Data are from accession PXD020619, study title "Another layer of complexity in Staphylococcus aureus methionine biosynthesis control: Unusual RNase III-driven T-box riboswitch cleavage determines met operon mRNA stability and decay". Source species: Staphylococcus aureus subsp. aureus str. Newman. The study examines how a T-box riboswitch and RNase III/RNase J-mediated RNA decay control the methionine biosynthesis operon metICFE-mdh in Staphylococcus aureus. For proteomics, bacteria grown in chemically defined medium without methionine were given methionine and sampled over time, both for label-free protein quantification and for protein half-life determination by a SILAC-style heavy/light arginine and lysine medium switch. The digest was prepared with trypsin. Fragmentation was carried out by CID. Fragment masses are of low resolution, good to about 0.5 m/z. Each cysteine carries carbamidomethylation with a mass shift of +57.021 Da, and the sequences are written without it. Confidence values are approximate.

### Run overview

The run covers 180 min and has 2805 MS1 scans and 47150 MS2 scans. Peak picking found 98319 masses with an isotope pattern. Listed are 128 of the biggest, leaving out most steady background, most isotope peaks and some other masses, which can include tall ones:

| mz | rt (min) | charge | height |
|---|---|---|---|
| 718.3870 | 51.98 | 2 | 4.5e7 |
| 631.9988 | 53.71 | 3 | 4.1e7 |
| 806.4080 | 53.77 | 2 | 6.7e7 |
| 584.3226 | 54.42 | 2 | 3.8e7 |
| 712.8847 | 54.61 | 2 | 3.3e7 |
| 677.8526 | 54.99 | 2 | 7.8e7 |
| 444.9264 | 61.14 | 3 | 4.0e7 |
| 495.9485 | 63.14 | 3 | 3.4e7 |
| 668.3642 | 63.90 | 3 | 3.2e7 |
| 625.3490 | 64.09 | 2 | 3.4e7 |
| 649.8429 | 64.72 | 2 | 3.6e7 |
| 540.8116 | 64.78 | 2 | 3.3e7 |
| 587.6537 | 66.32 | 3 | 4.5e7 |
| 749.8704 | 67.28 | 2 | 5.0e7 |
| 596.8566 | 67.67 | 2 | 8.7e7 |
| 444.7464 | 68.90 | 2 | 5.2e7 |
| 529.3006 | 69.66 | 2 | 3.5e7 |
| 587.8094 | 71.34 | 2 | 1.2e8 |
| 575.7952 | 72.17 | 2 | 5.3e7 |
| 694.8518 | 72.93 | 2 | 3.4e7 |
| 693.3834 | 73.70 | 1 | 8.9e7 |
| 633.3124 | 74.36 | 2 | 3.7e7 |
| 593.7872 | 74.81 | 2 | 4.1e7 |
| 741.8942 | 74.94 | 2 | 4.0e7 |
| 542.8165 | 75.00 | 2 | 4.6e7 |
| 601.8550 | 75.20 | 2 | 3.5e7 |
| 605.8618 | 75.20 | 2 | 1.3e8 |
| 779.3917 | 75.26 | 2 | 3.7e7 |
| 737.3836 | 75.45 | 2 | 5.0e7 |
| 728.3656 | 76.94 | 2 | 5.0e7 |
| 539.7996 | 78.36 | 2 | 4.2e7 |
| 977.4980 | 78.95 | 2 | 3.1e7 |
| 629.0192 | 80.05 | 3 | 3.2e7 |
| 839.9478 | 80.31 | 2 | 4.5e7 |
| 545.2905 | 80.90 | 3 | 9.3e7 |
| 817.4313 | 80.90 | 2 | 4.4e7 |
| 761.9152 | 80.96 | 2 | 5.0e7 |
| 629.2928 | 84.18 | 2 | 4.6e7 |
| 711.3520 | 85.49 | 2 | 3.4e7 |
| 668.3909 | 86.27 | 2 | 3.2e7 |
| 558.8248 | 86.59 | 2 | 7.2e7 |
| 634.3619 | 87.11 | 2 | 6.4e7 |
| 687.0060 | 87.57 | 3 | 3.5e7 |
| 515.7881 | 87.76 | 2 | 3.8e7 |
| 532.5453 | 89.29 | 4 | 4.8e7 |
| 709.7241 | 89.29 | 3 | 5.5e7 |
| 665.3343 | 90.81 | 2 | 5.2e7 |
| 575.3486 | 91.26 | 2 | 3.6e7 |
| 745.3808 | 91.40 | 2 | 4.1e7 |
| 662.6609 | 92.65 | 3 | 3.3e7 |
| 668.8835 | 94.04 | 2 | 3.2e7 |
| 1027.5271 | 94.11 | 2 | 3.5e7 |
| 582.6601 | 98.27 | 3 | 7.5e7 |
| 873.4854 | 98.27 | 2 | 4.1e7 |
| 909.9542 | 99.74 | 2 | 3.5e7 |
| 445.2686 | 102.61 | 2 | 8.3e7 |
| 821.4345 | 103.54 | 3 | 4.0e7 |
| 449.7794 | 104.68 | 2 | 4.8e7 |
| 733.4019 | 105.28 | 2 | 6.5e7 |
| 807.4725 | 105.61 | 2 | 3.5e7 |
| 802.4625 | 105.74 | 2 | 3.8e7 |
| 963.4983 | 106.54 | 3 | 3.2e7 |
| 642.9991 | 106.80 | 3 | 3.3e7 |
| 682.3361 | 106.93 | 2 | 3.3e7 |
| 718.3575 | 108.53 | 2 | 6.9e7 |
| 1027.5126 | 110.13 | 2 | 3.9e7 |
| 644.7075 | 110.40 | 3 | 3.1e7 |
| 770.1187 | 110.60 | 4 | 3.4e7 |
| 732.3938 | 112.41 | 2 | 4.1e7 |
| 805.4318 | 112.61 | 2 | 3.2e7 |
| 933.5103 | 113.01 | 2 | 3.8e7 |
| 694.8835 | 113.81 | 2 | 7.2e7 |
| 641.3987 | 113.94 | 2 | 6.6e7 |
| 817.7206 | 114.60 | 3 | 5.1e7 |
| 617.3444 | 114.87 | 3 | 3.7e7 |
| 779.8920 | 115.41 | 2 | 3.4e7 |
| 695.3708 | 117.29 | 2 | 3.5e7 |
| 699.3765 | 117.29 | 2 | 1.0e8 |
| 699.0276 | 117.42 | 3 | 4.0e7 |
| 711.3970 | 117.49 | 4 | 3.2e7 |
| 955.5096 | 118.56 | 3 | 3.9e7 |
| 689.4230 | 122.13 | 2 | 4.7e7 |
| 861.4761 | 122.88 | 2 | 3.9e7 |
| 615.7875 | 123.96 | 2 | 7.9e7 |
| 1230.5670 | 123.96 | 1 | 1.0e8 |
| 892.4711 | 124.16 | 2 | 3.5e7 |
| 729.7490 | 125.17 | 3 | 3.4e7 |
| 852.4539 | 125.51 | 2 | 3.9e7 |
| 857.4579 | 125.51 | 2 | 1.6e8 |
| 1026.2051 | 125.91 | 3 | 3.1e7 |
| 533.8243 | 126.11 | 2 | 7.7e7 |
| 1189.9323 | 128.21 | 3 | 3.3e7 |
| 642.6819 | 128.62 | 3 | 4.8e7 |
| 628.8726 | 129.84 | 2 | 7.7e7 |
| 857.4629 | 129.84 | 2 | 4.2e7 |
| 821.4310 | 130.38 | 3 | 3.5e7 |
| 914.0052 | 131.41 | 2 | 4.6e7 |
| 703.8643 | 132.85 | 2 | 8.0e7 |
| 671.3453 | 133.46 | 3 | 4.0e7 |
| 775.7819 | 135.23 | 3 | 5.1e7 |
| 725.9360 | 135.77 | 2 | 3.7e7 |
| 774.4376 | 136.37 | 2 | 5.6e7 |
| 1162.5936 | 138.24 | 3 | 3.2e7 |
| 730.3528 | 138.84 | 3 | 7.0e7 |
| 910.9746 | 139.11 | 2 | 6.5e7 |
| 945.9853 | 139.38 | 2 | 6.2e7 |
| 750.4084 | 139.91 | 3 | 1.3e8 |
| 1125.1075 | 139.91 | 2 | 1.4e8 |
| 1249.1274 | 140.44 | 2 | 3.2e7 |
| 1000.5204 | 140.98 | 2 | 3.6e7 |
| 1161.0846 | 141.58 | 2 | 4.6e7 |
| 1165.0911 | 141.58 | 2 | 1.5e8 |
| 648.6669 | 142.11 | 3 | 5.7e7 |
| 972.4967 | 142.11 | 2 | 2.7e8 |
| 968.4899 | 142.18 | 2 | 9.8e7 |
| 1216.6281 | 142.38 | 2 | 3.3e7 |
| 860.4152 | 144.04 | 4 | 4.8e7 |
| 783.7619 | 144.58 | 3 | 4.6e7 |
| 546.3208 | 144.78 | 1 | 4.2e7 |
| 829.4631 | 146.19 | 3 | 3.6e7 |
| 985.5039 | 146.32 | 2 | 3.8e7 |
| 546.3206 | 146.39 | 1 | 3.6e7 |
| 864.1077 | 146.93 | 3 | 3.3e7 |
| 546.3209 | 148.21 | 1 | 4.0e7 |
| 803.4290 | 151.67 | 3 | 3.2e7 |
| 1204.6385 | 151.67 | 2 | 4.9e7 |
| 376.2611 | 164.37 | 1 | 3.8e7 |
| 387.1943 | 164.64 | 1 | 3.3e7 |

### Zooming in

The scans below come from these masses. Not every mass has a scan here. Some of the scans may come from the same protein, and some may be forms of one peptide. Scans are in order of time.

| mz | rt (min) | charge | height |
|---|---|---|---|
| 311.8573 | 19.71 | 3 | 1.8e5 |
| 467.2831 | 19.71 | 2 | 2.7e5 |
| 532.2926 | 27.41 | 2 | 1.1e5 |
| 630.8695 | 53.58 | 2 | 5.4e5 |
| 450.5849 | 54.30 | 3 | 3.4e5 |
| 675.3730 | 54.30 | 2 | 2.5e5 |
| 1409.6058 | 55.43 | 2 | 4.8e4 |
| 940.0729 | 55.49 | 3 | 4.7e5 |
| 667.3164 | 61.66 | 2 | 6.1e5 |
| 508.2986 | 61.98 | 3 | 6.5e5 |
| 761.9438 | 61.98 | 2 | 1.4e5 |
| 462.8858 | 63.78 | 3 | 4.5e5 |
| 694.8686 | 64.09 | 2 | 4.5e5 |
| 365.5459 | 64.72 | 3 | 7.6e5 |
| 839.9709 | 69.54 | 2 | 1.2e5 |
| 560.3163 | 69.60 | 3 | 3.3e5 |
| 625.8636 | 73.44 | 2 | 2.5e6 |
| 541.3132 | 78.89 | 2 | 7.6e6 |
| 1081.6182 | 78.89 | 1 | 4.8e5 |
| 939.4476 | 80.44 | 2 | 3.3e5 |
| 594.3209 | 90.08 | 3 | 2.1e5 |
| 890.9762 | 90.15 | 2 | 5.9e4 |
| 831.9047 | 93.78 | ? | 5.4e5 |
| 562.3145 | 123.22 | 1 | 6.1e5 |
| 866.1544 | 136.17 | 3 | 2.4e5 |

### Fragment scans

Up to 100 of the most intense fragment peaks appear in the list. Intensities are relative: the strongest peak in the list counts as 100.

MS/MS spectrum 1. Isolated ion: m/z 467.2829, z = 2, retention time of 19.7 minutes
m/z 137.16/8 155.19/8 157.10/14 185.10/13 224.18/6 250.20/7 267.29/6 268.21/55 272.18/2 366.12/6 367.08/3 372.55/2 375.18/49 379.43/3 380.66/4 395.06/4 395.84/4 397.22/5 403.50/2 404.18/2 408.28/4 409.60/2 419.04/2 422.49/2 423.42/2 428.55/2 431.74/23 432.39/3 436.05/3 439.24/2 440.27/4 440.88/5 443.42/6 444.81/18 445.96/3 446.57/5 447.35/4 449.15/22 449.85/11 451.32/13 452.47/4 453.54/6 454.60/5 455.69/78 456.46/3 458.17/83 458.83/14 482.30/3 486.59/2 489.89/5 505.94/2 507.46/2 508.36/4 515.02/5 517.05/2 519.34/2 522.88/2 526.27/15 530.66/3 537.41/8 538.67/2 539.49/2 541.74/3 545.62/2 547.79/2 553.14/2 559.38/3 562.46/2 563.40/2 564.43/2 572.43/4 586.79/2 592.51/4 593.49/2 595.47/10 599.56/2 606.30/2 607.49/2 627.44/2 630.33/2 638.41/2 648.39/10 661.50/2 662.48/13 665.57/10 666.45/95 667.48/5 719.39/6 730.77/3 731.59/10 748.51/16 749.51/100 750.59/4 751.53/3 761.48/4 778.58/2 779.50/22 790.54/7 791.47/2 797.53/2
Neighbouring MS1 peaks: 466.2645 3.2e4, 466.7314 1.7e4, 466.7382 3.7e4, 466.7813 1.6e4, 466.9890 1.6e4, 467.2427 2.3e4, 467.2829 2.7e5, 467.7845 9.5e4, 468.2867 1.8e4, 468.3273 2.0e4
Fragment matches:
y1-H2O+ 137.16
y1+ 155.19
a2+ 157.10
b2+ 185.10
y2+ 268.21
y6++ 375.18
y3+ 397.22
b4+ 408.28
y7++ 431.74
precursor-H2O++ 458.17
y4-H2O+ 508.36
b5-H2O+ 519.34
y4+ 526.27
b5+ 537.41
b6-H2O+ 648.39
y5+ 662.48
b6+ 666.45
b6+ 13C 667.48
y6+ 749.51
y6+ 13C 750.59
b7-H2O+ 761.48
b7+ 779.50
Plausible peptides: {"ALSK[+8.0142]EEIK[+8.0142]": "99%"}
Source protein: DUF2188 domain-containing protein (NWMN_2406, A0A0H3KIU5)

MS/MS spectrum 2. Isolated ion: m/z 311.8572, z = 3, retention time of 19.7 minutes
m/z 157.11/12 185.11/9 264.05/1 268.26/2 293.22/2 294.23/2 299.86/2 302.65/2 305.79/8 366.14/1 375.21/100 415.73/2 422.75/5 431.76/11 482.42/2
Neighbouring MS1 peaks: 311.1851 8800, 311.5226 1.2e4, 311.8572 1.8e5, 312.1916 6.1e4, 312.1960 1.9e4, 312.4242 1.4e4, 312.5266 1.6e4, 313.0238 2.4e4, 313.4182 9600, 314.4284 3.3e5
Same neutral mass as scan 1, in a different charge state and at about the same time. The peaks in common include scan 1's b2+, y2+, y6++ and y7++.
Fragment matches:
a2+ 157.11
b2+ 185.11
y2+ 268.26
y6++ 375.21
y7-H2O++ 422.75
y7++ 431.76
Plausible peptides: {"ALSK[+8.0142]EEIK[+8.0142]": "95%"}
Source protein: DUF2188 domain-containing protein (NWMN_2406, A0A0H3KIU5)

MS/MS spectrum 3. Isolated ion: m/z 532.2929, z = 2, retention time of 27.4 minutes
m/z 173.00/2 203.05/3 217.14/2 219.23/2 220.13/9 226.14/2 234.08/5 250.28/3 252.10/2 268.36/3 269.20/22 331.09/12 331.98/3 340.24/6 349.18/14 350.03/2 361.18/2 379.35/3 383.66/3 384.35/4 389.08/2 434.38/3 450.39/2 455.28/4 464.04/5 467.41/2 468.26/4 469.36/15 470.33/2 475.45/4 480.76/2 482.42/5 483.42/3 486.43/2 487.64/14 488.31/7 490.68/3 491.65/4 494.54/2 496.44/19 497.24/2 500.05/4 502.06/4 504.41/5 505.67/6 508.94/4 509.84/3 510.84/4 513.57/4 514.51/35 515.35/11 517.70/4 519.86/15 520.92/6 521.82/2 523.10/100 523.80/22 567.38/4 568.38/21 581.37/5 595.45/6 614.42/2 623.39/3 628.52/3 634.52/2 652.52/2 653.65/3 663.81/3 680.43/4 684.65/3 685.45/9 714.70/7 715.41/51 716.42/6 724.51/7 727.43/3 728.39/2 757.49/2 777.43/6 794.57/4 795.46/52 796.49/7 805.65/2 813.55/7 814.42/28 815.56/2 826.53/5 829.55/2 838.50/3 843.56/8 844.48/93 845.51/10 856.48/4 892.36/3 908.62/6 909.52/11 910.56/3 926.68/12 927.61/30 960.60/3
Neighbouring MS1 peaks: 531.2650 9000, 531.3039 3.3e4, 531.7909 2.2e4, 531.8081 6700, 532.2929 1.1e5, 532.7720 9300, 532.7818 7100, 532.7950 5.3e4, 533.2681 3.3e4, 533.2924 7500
Fragment matches:
b2+ 250.28
y2+ 269.20
b3-H2O+ 361.18
b3+ 379.35
b4+ 450.39
precursor-H2O++ 523.10
b5+ 581.37
y5+ 614.42
b6+ 680.43
y6+ 685.45
b7-H2O+ 777.43
b7+ 795.46
y7+ 814.42
y7+ 13C 815.56
b8+ 909.52
y8+ 927.61
Plausible peptides: {"K[+8.0142]IEAMVDNK[+8.0142]": "99%"}
Source protein: Uncharacterized protein (NWMN_1187, A0A0H3KCG1)

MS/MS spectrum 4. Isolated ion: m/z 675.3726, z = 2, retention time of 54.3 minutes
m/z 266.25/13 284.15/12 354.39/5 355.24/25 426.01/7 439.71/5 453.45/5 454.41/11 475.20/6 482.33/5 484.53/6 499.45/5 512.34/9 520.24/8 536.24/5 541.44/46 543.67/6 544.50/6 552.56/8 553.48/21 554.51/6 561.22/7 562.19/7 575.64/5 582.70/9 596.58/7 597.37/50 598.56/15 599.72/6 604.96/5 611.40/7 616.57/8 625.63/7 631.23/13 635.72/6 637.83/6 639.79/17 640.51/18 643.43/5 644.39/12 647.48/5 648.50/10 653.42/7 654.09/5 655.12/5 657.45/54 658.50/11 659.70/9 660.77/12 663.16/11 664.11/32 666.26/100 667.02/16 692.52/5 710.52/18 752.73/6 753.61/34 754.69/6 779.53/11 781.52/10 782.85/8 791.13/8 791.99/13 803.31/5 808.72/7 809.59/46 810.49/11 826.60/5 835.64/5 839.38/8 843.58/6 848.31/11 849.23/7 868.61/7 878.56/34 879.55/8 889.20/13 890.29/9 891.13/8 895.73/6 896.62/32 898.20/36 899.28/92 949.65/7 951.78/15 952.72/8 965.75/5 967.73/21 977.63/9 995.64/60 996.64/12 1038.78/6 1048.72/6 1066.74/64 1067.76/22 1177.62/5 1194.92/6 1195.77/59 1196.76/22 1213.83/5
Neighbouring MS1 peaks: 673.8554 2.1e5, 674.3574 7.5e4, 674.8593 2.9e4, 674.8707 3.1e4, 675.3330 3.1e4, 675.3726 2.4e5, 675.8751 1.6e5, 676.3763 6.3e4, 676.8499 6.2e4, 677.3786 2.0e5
Fragment matches:
y2-H2O+ 266.25
y2+ 284.15
y3+ 355.24
y4+ 454.41
b4+ 482.33
y9++ 499.45
y5+ 541.44
y10++ 582.70
b5+ 597.37
b5+ 13C 598.56
y6+ 640.51
precursor-H2O++ 666.26
b6-H2O+ 692.52
b6+ 710.52
y7+ 753.61
y7+ 13C 754.69
b7+ 809.59
b7+ 13C 810.49
b8-H2O+ 878.56
b8+ 896.62
a9+ 967.73
b9-H2O+ 977.63
b9+ 995.64
b9+ 13C 996.64
b10-H2O+ 1048.72
b10+ 1066.74
b10+ 13C 1067.76
b11+ 1195.77
b11+ 13C 1196.76
Plausible peptides: {"VSR[+10.0083]EDIVSVAEK[+8.0142]": "99%"}
Source protein: Uncharacterized protein (NWMN_1187, A0A0H3KCG1)

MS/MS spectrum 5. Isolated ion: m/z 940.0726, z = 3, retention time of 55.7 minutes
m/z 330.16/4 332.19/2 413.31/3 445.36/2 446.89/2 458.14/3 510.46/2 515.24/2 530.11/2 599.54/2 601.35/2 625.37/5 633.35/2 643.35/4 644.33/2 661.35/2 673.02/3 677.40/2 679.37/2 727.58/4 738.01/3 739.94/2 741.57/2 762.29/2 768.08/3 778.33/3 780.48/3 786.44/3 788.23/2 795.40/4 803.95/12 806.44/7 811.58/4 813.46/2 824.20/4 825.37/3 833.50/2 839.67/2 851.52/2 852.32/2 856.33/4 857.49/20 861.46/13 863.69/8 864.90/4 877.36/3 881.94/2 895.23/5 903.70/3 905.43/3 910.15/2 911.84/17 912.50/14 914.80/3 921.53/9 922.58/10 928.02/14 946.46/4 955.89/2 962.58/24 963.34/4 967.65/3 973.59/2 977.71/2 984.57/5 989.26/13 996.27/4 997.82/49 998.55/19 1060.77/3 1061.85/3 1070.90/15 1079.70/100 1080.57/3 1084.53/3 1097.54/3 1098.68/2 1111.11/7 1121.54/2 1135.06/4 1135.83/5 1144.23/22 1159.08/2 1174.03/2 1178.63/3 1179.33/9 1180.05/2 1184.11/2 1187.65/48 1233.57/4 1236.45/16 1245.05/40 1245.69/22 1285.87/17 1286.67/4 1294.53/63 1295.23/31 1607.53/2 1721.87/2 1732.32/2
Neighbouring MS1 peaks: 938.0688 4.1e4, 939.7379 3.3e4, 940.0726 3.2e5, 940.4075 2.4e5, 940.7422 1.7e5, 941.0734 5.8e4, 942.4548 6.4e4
Fragment matches:
b3+ 330.16
b6-H2O+ 643.35
b6-H2O+ 13C 644.33
b6+ 661.35
y13++ 803.95
b7+ 824.20
y7+ 856.33
y22-H2O+++ 857.49
b15++ or y14++ 861.46
y22+++ 863.69
b8-H2O+ 877.36
b8+ 895.23
y15++ 911.84
y16++ 962.58
y8+ 984.57
y17-H2O++ or y17-NH3++ 989.26
b9+ 996.27
y17++ 997.82
y18-H2O++ or y18-NH3++ 1070.90
y18++ 1079.70
y19++ 1144.23
y20-NH3++ 1179.33
y20++ 1187.65
y21-H2O++ or y21-NH3++ 1236.45
y21++ 1245.05
y22-H2O++ or y22-NH3++ 1285.87
y22++ 1294.53
Plausible peptides: {"TEVDSEYATTDNEEHIQEQSNQDK[+8.0142]": "99%"}
Source protein: DUF2188 domain-containing protein (NWMN_2406, A0A0H3KIU5)

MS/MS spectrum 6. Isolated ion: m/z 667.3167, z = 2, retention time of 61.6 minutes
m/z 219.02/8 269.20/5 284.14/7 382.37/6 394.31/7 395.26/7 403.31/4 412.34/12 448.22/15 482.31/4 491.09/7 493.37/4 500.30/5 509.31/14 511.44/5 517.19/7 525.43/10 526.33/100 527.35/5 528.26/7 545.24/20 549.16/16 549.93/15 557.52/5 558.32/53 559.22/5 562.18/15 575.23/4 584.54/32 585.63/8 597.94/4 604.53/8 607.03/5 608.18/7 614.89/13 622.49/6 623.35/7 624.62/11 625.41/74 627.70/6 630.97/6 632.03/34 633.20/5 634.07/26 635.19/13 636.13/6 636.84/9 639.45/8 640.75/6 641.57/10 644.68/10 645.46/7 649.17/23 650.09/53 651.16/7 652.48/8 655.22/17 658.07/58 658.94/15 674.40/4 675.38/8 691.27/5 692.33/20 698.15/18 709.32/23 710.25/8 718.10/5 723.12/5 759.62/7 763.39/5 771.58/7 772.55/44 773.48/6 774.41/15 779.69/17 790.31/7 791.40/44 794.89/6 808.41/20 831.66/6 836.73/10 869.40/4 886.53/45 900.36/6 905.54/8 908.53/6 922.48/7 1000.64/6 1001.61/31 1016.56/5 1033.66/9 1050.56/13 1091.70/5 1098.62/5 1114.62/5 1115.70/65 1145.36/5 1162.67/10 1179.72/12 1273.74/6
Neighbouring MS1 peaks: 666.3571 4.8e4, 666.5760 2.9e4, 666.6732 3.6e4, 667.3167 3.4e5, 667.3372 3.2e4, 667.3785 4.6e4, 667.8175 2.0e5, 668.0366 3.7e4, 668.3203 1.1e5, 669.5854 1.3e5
Fragment matches:
y2+ 284.14
y3-H2O+ 394.31
y3-NH3+ 395.26
y3+ 412.34
b4+ 448.22
y4-NH3+ 509.31
y4+ 526.33
y4+ 13C 527.35
b5-NH3+ 545.24
y9++ 558.32
b5+ 562.18
y5+ 625.41
y10++ 632.03
precursor-H2O++ 658.07
b6-H2O+ 691.27
b6-NH3+ 692.33
b6+ 709.32
b6+ 13C 710.25
y6+ 772.55
y6+ 13C 773.48
b7-NH3+ 791.40
b7+ 808.41
y7-NH3+ 869.40
y7+ 886.53
b8+ 922.48
y8+ 1001.61
b9+ 1050.56
y9-NH3+ 1098.62
y9+ 1115.70
Plausible peptides: {"AFNDNFVNQEK[+8.0142]": "99%"}
Source protein: Uncharacterized protein (NWMN_1187, A0A0H3KCG1)

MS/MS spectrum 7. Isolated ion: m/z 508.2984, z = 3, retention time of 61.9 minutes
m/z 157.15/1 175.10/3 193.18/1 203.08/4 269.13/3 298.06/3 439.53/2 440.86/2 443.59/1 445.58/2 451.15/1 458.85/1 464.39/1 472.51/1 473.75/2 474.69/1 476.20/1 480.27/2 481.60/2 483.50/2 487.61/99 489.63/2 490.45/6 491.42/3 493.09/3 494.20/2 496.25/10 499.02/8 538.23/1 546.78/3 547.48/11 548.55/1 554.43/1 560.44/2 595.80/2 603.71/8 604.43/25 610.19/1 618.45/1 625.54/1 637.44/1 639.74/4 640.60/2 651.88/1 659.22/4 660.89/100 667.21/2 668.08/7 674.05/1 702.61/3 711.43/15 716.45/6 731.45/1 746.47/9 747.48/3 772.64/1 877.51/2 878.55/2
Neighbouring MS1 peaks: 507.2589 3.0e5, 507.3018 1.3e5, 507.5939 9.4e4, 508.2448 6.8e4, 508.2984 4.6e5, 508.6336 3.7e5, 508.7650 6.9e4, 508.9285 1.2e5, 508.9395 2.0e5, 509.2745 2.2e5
Fragment matches:
a2+ 175.10
b2+ 203.08
y8++ 499.02
y9++ 547.48
y10++ 604.43
y11++ 660.89
y12-H2O++ 702.61
y12++ 711.43
Plausible peptides: {"TTINPTNYTLLK[+8.0142]K[+8.0142]": "99%"}
Source protein: Uncharacterized protein (NWMN_1612, A0A0H3K914)

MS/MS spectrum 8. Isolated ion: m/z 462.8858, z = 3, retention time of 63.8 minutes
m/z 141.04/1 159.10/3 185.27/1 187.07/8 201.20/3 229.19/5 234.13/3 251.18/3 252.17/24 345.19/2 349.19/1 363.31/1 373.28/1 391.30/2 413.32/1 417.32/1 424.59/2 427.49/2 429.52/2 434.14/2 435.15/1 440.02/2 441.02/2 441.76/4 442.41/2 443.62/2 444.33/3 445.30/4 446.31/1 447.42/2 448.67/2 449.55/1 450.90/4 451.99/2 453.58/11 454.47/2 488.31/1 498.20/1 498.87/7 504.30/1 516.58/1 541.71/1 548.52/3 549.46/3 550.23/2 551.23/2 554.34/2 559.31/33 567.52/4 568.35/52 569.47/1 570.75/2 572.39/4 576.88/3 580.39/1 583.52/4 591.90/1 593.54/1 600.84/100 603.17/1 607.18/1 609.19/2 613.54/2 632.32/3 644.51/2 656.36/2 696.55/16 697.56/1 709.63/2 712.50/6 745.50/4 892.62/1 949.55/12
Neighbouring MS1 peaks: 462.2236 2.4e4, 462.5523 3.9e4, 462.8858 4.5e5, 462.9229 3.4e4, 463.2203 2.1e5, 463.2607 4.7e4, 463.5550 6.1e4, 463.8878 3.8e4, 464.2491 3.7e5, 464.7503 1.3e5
Fragment matches:
a2+ 159.10
b2+ 187.07
y2-H2O+ 234.13
y2+ 252.17
b4+ 391.30
y7++ 442.41
y8++ 498.87
b10-H2O++ 559.31
b10++ 568.35
y9++ 572.39
y10++ 600.84
Plausible peptides: {"GEGFLTDHYDPK[+8.0142]": "99%"}
Source protein: Zinc metallopeptidase (NWMN_1371, A0A0H3K868)

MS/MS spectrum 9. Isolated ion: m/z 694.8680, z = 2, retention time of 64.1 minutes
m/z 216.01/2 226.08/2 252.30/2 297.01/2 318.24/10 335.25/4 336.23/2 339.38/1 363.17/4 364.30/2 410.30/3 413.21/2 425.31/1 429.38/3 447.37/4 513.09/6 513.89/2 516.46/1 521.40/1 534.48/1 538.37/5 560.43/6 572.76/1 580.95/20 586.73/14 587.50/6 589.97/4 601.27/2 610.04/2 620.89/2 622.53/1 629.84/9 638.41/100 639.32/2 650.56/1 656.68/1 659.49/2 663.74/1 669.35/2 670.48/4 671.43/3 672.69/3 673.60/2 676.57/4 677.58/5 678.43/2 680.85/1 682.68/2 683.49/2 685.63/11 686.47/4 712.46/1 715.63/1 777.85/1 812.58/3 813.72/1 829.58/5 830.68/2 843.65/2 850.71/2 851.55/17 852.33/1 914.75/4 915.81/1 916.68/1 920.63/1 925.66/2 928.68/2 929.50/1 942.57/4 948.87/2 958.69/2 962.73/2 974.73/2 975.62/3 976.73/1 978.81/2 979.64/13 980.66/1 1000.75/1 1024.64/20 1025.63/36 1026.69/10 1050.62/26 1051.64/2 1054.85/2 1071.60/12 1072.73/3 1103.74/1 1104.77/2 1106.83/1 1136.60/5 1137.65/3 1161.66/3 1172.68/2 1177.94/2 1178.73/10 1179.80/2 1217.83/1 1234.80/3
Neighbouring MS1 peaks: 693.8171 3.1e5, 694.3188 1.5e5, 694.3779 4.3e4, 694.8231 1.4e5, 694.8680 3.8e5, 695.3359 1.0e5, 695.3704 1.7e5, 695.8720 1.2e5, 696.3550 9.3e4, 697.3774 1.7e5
Fragment matches:
y2+ 318.24
b4+ 410.30
y3-H2O+ 429.38
y3+ 447.37
b5+ 538.37
y4+ 560.43
y9-H2O++ 580.95
y9++ 589.97
y10++ 638.41
y5-H2O+ 670.48
precursor-H2O++ 685.63
b7-NH3+ 812.58
b7-NH3+ 13C 813.72
b7+ 829.58
b7+ 13C 830.68
y6+ 851.55
b8+ 942.57
y7+ 979.64
y7+ 13C 980.66
y8+ 1050.62
y8+ 13C 1051.64
b9+ 1071.60
b9+ 13C 1072.73
y9-NH3+ 1161.66
y9+ 1178.73
y9+ 13C 1179.80
b10+ 1234.80
Plausible peptides: {"LPQAQYQIEYK[+8.0142]": "99%"}
Source protein: Pyrimidine-nucleoside phosphorylase (pdp, Q99SC3)

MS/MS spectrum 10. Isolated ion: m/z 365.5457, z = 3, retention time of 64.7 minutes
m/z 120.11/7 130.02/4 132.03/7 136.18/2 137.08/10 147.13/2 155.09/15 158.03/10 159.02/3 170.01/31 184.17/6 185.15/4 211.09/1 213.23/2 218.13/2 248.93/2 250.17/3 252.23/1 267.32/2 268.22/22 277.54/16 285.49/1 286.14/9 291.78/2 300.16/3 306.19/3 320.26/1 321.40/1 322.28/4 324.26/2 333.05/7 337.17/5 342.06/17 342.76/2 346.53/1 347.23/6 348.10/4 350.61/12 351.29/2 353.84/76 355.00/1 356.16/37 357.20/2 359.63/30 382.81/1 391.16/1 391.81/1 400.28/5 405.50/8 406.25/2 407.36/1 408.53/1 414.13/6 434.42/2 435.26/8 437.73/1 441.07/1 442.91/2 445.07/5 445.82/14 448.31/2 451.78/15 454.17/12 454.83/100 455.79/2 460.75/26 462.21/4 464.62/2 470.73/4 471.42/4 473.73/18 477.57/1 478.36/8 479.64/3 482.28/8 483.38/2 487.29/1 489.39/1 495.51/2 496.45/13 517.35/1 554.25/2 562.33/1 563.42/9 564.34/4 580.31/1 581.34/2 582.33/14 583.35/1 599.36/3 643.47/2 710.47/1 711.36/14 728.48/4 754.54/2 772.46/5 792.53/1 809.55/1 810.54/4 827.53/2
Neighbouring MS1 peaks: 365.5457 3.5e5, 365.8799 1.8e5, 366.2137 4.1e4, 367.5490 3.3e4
Fragment matches:
F immonium 120.11
y1-H2O+ 137.08
y1+ 155.09
y2-H2O+ 250.17
y2+ 268.22
b4++ 300.16
b2-NH3+ 306.19
y5++ 322.28
b5-H2O++ or b5-NH3++ 356.16
precursor-H2O+++ 359.63
y7-H2O++ 445.82
y7++ 454.83
b7++ 470.73
y4+ 496.45
b4+ 599.36
b5+ 728.48
y6+ 772.46
b6+ 827.53
Plausible peptides: {"WK[+8.0142]EFEVIK[+8.0142]": "99%"}
Source protein: DUF2188 domain-containing protein (NWMN_2406, A0A0H3KIU5)

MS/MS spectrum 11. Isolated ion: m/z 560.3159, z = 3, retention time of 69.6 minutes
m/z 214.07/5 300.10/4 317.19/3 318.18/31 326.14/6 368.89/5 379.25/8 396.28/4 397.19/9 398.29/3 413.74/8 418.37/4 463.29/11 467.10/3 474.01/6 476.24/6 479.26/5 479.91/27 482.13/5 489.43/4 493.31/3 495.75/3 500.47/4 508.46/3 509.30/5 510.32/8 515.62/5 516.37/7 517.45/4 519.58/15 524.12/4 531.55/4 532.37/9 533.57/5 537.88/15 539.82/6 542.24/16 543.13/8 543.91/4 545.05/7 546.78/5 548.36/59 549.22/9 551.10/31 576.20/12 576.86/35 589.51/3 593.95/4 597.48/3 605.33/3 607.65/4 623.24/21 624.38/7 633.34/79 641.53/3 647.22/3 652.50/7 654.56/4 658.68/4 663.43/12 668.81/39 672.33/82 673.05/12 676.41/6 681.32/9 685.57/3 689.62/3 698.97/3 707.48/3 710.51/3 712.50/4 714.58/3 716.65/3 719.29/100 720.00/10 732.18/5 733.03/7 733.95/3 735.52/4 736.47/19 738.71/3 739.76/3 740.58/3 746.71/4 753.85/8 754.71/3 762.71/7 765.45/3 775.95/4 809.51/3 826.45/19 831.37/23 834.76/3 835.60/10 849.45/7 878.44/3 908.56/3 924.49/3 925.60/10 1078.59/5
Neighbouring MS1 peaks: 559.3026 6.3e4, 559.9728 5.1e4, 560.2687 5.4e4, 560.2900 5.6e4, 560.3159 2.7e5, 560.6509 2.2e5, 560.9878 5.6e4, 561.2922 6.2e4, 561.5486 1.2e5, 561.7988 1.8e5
Fragment matches:
y2+ 318.18
b4-NH3+ 397.19
b4-NH3+ 13C 398.29
y7++ 463.29
y8++ 519.58
y9++ 576.86
b6-H2O+ 623.24
y10++ 633.34
y11++ 668.81
b12-H2O++ 672.33
b12++ 681.32
y5+ 712.50
y12++ 719.29
b7-H2O+ 736.47
y6+ 826.45
b8-H2O+ 835.60
y7+ 925.60
Plausible peptides: {"QITALNIVNEK[+8.0142]EYK[+8.0142]": "99%"}
Source protein: Zinc metallopeptidase (NWMN_1371, A0A0H3K868)

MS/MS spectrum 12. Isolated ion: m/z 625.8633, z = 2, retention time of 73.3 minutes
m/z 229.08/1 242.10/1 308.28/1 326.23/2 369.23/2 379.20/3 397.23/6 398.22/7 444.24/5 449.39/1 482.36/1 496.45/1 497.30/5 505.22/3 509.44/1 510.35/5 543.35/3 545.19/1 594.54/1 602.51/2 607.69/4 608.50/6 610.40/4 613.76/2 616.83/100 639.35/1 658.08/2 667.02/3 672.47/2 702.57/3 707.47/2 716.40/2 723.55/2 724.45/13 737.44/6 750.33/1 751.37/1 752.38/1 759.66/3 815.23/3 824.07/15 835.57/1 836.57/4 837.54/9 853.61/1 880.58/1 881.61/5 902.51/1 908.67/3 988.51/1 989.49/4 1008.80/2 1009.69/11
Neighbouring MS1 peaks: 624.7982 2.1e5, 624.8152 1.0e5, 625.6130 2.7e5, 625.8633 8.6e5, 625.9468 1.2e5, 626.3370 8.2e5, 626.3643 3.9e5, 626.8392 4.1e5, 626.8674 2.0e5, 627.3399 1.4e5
Fragment matches:
b3-NH3+ 326.23
b4-NH3+ 397.23
y3+ 398.22
y4+ 497.30
b5-NH3+ 510.35
y5+ 610.40
precursor-H2O++ 616.83
y6+ 724.45
b7-NH3+ 737.44
b8-NH3+ 836.57
y7+ 837.54
y8+ 908.67
y9+ 1009.69
Plausible peptides: {"QITALNIVNEK[+8.0142]": "99%"}
Source protein: Zinc metallopeptidase (NWMN_1371, A0A0H3K868)

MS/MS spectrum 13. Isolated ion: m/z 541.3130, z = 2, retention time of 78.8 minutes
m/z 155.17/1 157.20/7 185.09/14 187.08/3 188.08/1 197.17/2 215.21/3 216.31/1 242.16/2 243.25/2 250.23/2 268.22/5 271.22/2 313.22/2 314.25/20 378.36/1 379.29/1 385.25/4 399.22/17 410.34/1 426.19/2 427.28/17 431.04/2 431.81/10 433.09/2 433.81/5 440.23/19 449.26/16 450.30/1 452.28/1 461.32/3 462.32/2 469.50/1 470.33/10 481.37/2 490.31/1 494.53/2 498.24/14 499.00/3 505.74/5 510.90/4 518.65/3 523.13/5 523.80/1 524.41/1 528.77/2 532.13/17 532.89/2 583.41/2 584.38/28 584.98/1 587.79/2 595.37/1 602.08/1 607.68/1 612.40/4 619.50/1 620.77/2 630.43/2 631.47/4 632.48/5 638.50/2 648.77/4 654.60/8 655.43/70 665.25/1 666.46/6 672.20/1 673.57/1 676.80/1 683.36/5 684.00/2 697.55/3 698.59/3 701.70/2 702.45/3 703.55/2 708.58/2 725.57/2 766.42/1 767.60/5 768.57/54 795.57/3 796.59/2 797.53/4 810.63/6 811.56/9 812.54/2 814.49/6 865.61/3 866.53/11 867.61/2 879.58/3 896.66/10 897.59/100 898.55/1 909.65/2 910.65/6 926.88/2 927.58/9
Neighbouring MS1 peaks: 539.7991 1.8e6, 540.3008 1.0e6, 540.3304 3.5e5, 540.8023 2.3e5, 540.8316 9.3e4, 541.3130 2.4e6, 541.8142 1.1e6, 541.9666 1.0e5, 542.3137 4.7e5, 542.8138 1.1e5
Fragment matches:
a2+ 157.20
b2+ 185.09
y2+ 268.22
b3+ 314.25
y3+ 399.22
b4+ 427.28
y8++ 449.26
y4+ 470.33
b5+ 498.24
precursor-H2O++ 532.13
y5+ 584.38
b6+ 612.40
y6+ 655.43
b7-NH3+ 666.46
b7+ 683.36
y7+ 768.57
b8-NH3+ 797.53
b8+ 814.49
y8-H2O+ 879.58
y8+ 897.59
y8+ 13C 898.55
b9+ 927.58
Plausible peptides: {"AIEIANAMLK[+8.0142]": "99%"}
Source protein: DUF2188 domain-containing protein (NWMN_2406, A0A0H3KIU5)

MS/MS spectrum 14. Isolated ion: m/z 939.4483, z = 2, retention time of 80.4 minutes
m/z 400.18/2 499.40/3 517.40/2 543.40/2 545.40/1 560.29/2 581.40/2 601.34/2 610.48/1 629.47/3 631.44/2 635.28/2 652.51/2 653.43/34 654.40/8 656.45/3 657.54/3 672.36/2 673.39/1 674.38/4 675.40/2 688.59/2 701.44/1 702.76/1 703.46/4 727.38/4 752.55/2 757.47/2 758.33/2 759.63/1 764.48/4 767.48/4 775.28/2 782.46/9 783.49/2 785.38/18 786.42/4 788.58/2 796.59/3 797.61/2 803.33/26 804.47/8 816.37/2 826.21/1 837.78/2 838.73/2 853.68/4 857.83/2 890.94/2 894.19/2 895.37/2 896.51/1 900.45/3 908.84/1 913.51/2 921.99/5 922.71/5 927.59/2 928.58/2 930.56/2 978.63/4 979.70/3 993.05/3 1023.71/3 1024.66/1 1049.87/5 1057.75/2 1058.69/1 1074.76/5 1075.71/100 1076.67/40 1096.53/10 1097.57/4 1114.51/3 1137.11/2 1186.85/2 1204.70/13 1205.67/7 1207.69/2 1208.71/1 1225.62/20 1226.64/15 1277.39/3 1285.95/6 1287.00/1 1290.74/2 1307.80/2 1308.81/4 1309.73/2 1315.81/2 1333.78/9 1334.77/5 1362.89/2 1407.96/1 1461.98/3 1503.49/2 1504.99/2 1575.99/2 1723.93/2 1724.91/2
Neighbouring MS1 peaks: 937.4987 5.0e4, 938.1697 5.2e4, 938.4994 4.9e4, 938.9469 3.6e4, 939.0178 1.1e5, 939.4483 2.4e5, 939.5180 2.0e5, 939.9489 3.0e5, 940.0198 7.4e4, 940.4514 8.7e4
Fragment matches:
y4+ 499.40
y6+ 653.43
y6+ 13C 654.40
b7-H2O+ 656.45
b7+ 674.38
b7+ 13C 675.40
y7-H2O+ 764.48
y7+ 782.46
y7+ 13C 783.49
b8-H2O+ 785.38
b8-H2O+ 13C 786.42
b8+ 803.33
b8+ 13C 804.47
b9+ 900.45
precursor-H2O++ 930.56
y9+ 978.63
y9+ 13C 979.70
y10-H2O+ 1057.75
y10+ 1075.71
y10+ 13C 1076.67
b11+ 1096.53
b11+ 13C 1097.57
y11+ 1204.70
y11+ 13C 1205.67
b12-H2O+ 1207.69
b12-H2O+ 13C 1208.71
b12+ 1225.62
b12+ 13C 1226.64
y12-H2O+ 1315.81
y12+ 1333.78
y12+ 13C 1334.77
Plausible peptides: {"MAGDGLEEPPVEPGMNVK[+8.0142]": "99%"}
Source protein: Putative zinc metalloprotease SAV1262 (SAV1262, P63332)

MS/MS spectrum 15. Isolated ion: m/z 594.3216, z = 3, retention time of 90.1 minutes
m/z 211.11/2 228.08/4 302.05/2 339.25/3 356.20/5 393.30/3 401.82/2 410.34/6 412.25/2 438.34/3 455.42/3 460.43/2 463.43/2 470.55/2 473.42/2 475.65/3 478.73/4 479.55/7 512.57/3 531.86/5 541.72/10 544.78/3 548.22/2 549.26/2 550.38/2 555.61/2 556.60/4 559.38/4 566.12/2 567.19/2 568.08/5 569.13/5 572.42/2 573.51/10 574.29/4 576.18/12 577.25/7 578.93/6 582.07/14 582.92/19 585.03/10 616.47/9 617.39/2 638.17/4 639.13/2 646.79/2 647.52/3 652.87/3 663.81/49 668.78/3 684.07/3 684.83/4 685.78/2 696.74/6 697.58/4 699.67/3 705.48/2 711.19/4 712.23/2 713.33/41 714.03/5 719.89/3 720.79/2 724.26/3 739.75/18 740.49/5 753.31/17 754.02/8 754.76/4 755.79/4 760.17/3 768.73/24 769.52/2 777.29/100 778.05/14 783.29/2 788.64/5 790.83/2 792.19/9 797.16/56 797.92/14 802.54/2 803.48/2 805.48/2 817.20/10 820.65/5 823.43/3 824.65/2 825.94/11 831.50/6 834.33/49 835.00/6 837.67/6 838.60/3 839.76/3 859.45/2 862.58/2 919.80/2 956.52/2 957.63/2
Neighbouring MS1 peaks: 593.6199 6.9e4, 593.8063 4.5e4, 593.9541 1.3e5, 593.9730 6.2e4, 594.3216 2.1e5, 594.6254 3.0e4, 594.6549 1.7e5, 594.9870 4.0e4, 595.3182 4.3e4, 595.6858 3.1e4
Fragment matches:
b2+ 228.08
b3+ 356.20
y9++ 541.72
y11++ 663.81
y6+ 705.48
y12++ 713.33
y13++ 777.29
y14++ 834.33
Plausible peptides: {"LNQVMLYVDDVEK[+8.0142]AK[+8.0142]": "99%"}
Source protein: Glyoxalase family protein (NWMN_1416, A0A0H3K8N6)

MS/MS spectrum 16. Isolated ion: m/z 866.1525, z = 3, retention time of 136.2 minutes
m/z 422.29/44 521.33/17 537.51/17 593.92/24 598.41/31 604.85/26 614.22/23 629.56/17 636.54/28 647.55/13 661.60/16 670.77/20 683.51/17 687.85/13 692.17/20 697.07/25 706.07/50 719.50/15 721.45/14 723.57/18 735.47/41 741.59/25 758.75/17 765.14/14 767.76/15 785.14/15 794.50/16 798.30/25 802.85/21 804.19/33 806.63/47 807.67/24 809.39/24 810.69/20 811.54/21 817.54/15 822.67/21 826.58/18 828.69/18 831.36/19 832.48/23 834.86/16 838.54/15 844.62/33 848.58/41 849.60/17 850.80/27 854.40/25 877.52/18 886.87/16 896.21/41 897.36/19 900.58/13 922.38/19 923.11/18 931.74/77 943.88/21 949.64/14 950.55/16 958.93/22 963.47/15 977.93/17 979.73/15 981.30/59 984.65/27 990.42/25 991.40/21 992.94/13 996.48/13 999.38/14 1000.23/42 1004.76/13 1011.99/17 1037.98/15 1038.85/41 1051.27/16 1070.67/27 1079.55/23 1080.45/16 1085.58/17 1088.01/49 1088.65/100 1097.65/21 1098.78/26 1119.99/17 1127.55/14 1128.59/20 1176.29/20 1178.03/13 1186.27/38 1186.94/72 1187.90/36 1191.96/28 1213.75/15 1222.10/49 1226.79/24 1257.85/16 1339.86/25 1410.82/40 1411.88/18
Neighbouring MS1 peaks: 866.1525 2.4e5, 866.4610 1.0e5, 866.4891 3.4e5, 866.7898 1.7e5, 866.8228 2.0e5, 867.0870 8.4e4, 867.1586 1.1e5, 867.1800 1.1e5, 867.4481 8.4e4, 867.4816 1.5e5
Fragment matches:
y4+ 422.29
y5+ or b6-H2O+ 521.33
b13++ 614.22
y13++ 629.56
y6+ 636.54
b14++ 670.77
b15++ 706.07
y7+ 735.47
y8+ 806.63
y8+ 13C 807.67
y9+ 877.52
b19++ 896.21
b20++ 931.74
y19++ 943.88
b21++ 981.30
b11-H2O+ 996.48
b22++ 1038.85
b23++ 1088.01
b25++ 1186.27
y12+ or y25++ 1186.94
b26++ 1222.10
b13+ 1226.79
y13+ 1257.85
b14+ 1339.86
b15+ 1410.82
b15+ 13C 1411.88
Plausible peptides: {"HSTGGVGDTTTLVLAPLVAAVDVPVAK[+8.0142]": "99%"}
Source protein: Pyrimidine-nucleoside phosphorylase (pdp, Q99SC3)

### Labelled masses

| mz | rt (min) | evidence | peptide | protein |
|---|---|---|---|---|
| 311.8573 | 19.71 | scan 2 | ALSK[+8.0142]EEIK[+8.0142] | DUF2188 domain-containing protein (A0A0H3KIU5) |
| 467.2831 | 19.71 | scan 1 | ALSK[+8.0142]EEIK[+8.0142] | DUF2188 domain-containing protein (A0A0H3KIU5) |
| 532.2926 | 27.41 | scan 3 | K[+8.0142]IEAMVDNK[+8.0142] | Uncharacterized protein (A0A0H3KCG1) |
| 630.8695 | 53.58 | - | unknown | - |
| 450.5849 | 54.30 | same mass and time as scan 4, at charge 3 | VSR[+10.0083]EDIVSVAEK[+8.0142] | Uncharacterized protein (A0A0H3KCG1) |
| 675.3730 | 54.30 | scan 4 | VSR[+10.0083]EDIVSVAEK[+8.0142] | Uncharacterized protein (A0A0H3KCG1) |
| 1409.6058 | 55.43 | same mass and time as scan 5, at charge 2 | TEVDSEYATTDNEEHIQEQSNQDK[+8.0142] | DUF2188 domain-containing protein (A0A0H3KIU5) |
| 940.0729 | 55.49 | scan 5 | TEVDSEYATTDNEEHIQEQSNQDK[+8.0142] | DUF2188 domain-containing protein (A0A0H3KIU5) |
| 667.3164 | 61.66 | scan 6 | AFNDNFVNQEK[+8.0142] | Uncharacterized protein (A0A0H3KCG1) |
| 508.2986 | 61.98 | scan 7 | TTINPTNYTLLK[+8.0142]K[+8.0142] | Uncharacterized protein (A0A0H3K914) |
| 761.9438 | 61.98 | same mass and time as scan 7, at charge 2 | TTINPTNYTLLK[+8.0142]K[+8.0142] | Uncharacterized protein (A0A0H3K914) |
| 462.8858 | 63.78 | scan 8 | GEGFLTDHYDPK[+8.0142] | Zinc metallopeptidase (A0A0H3K868) |
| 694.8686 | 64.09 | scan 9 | LPQAQYQIEYK[+8.0142] | pdp |
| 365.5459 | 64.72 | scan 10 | WK[+8.0142]EFEVIK[+8.0142] | DUF2188 domain-containing protein (A0A0H3KIU5) |
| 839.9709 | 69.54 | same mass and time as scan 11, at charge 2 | QITALNIVNEK[+8.0142]EYK[+8.0142] | Zinc metallopeptidase (A0A0H3K868) |
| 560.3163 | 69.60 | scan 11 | QITALNIVNEK[+8.0142]EYK[+8.0142] | Zinc metallopeptidase (A0A0H3K868) |
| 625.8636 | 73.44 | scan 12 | QITALNIVNEK[+8.0142] | Zinc metallopeptidase (A0A0H3K868) |
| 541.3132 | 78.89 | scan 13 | AIEIANAMLK[+8.0142] | DUF2188 domain-containing protein (A0A0H3KIU5) |
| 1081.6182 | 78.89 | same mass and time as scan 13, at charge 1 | AIEIANAMLK[+8.0142] | DUF2188 domain-containing protein (A0A0H3KIU5) |
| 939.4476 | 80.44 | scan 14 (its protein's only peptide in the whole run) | MAGDGLEEPPVEPGMNVK[+8.0142] | SAV1262 (rests on one peptide) |
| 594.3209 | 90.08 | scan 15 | LNQVMLYVDDVEK[+8.0142]AK[+8.0142] | Glyoxalase family protein (A0A0H3K8N6) |
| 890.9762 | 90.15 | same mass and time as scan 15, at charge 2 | LNQVMLYVDDVEK[+8.0142]AK[+8.0142] | Glyoxalase family protein (A0A0H3K8N6) |
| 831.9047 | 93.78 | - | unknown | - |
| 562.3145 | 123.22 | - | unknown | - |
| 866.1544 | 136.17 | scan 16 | HSTGGVGDTTTLVLAPLVAAVDVPVAK[+8.0142] | pdp |

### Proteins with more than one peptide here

- Scans 1, 2, 5, 10 and 13: 4 peptides of DUF2188 domain-containing protein (NWMN_2406, A0A0H3KIU5). These scans cover residues 36-43, 47-56, 78-85 and 103-126 of its 162 residues.
- Scans 3, 4 and 6: 3 peptides of Uncharacterized protein (NWMN_1187, A0A0H3KCG1). These scans cover residues 124-134, 140-148 and 395-406 of its 421 residues.
- Scans 8, 11 and 12: 3 peptides of Zinc metallopeptidase (NWMN_1371, A0A0H3K868). These scans cover residues 67-78 and 187-200 of its 235 residues.
- Scans 9 and 16: 2 peptides of Pyrimidine-nucleoside phosphorylase (pdp, Q99SC3). These scans cover residues 82-108 and 329-339 of its 433 residues.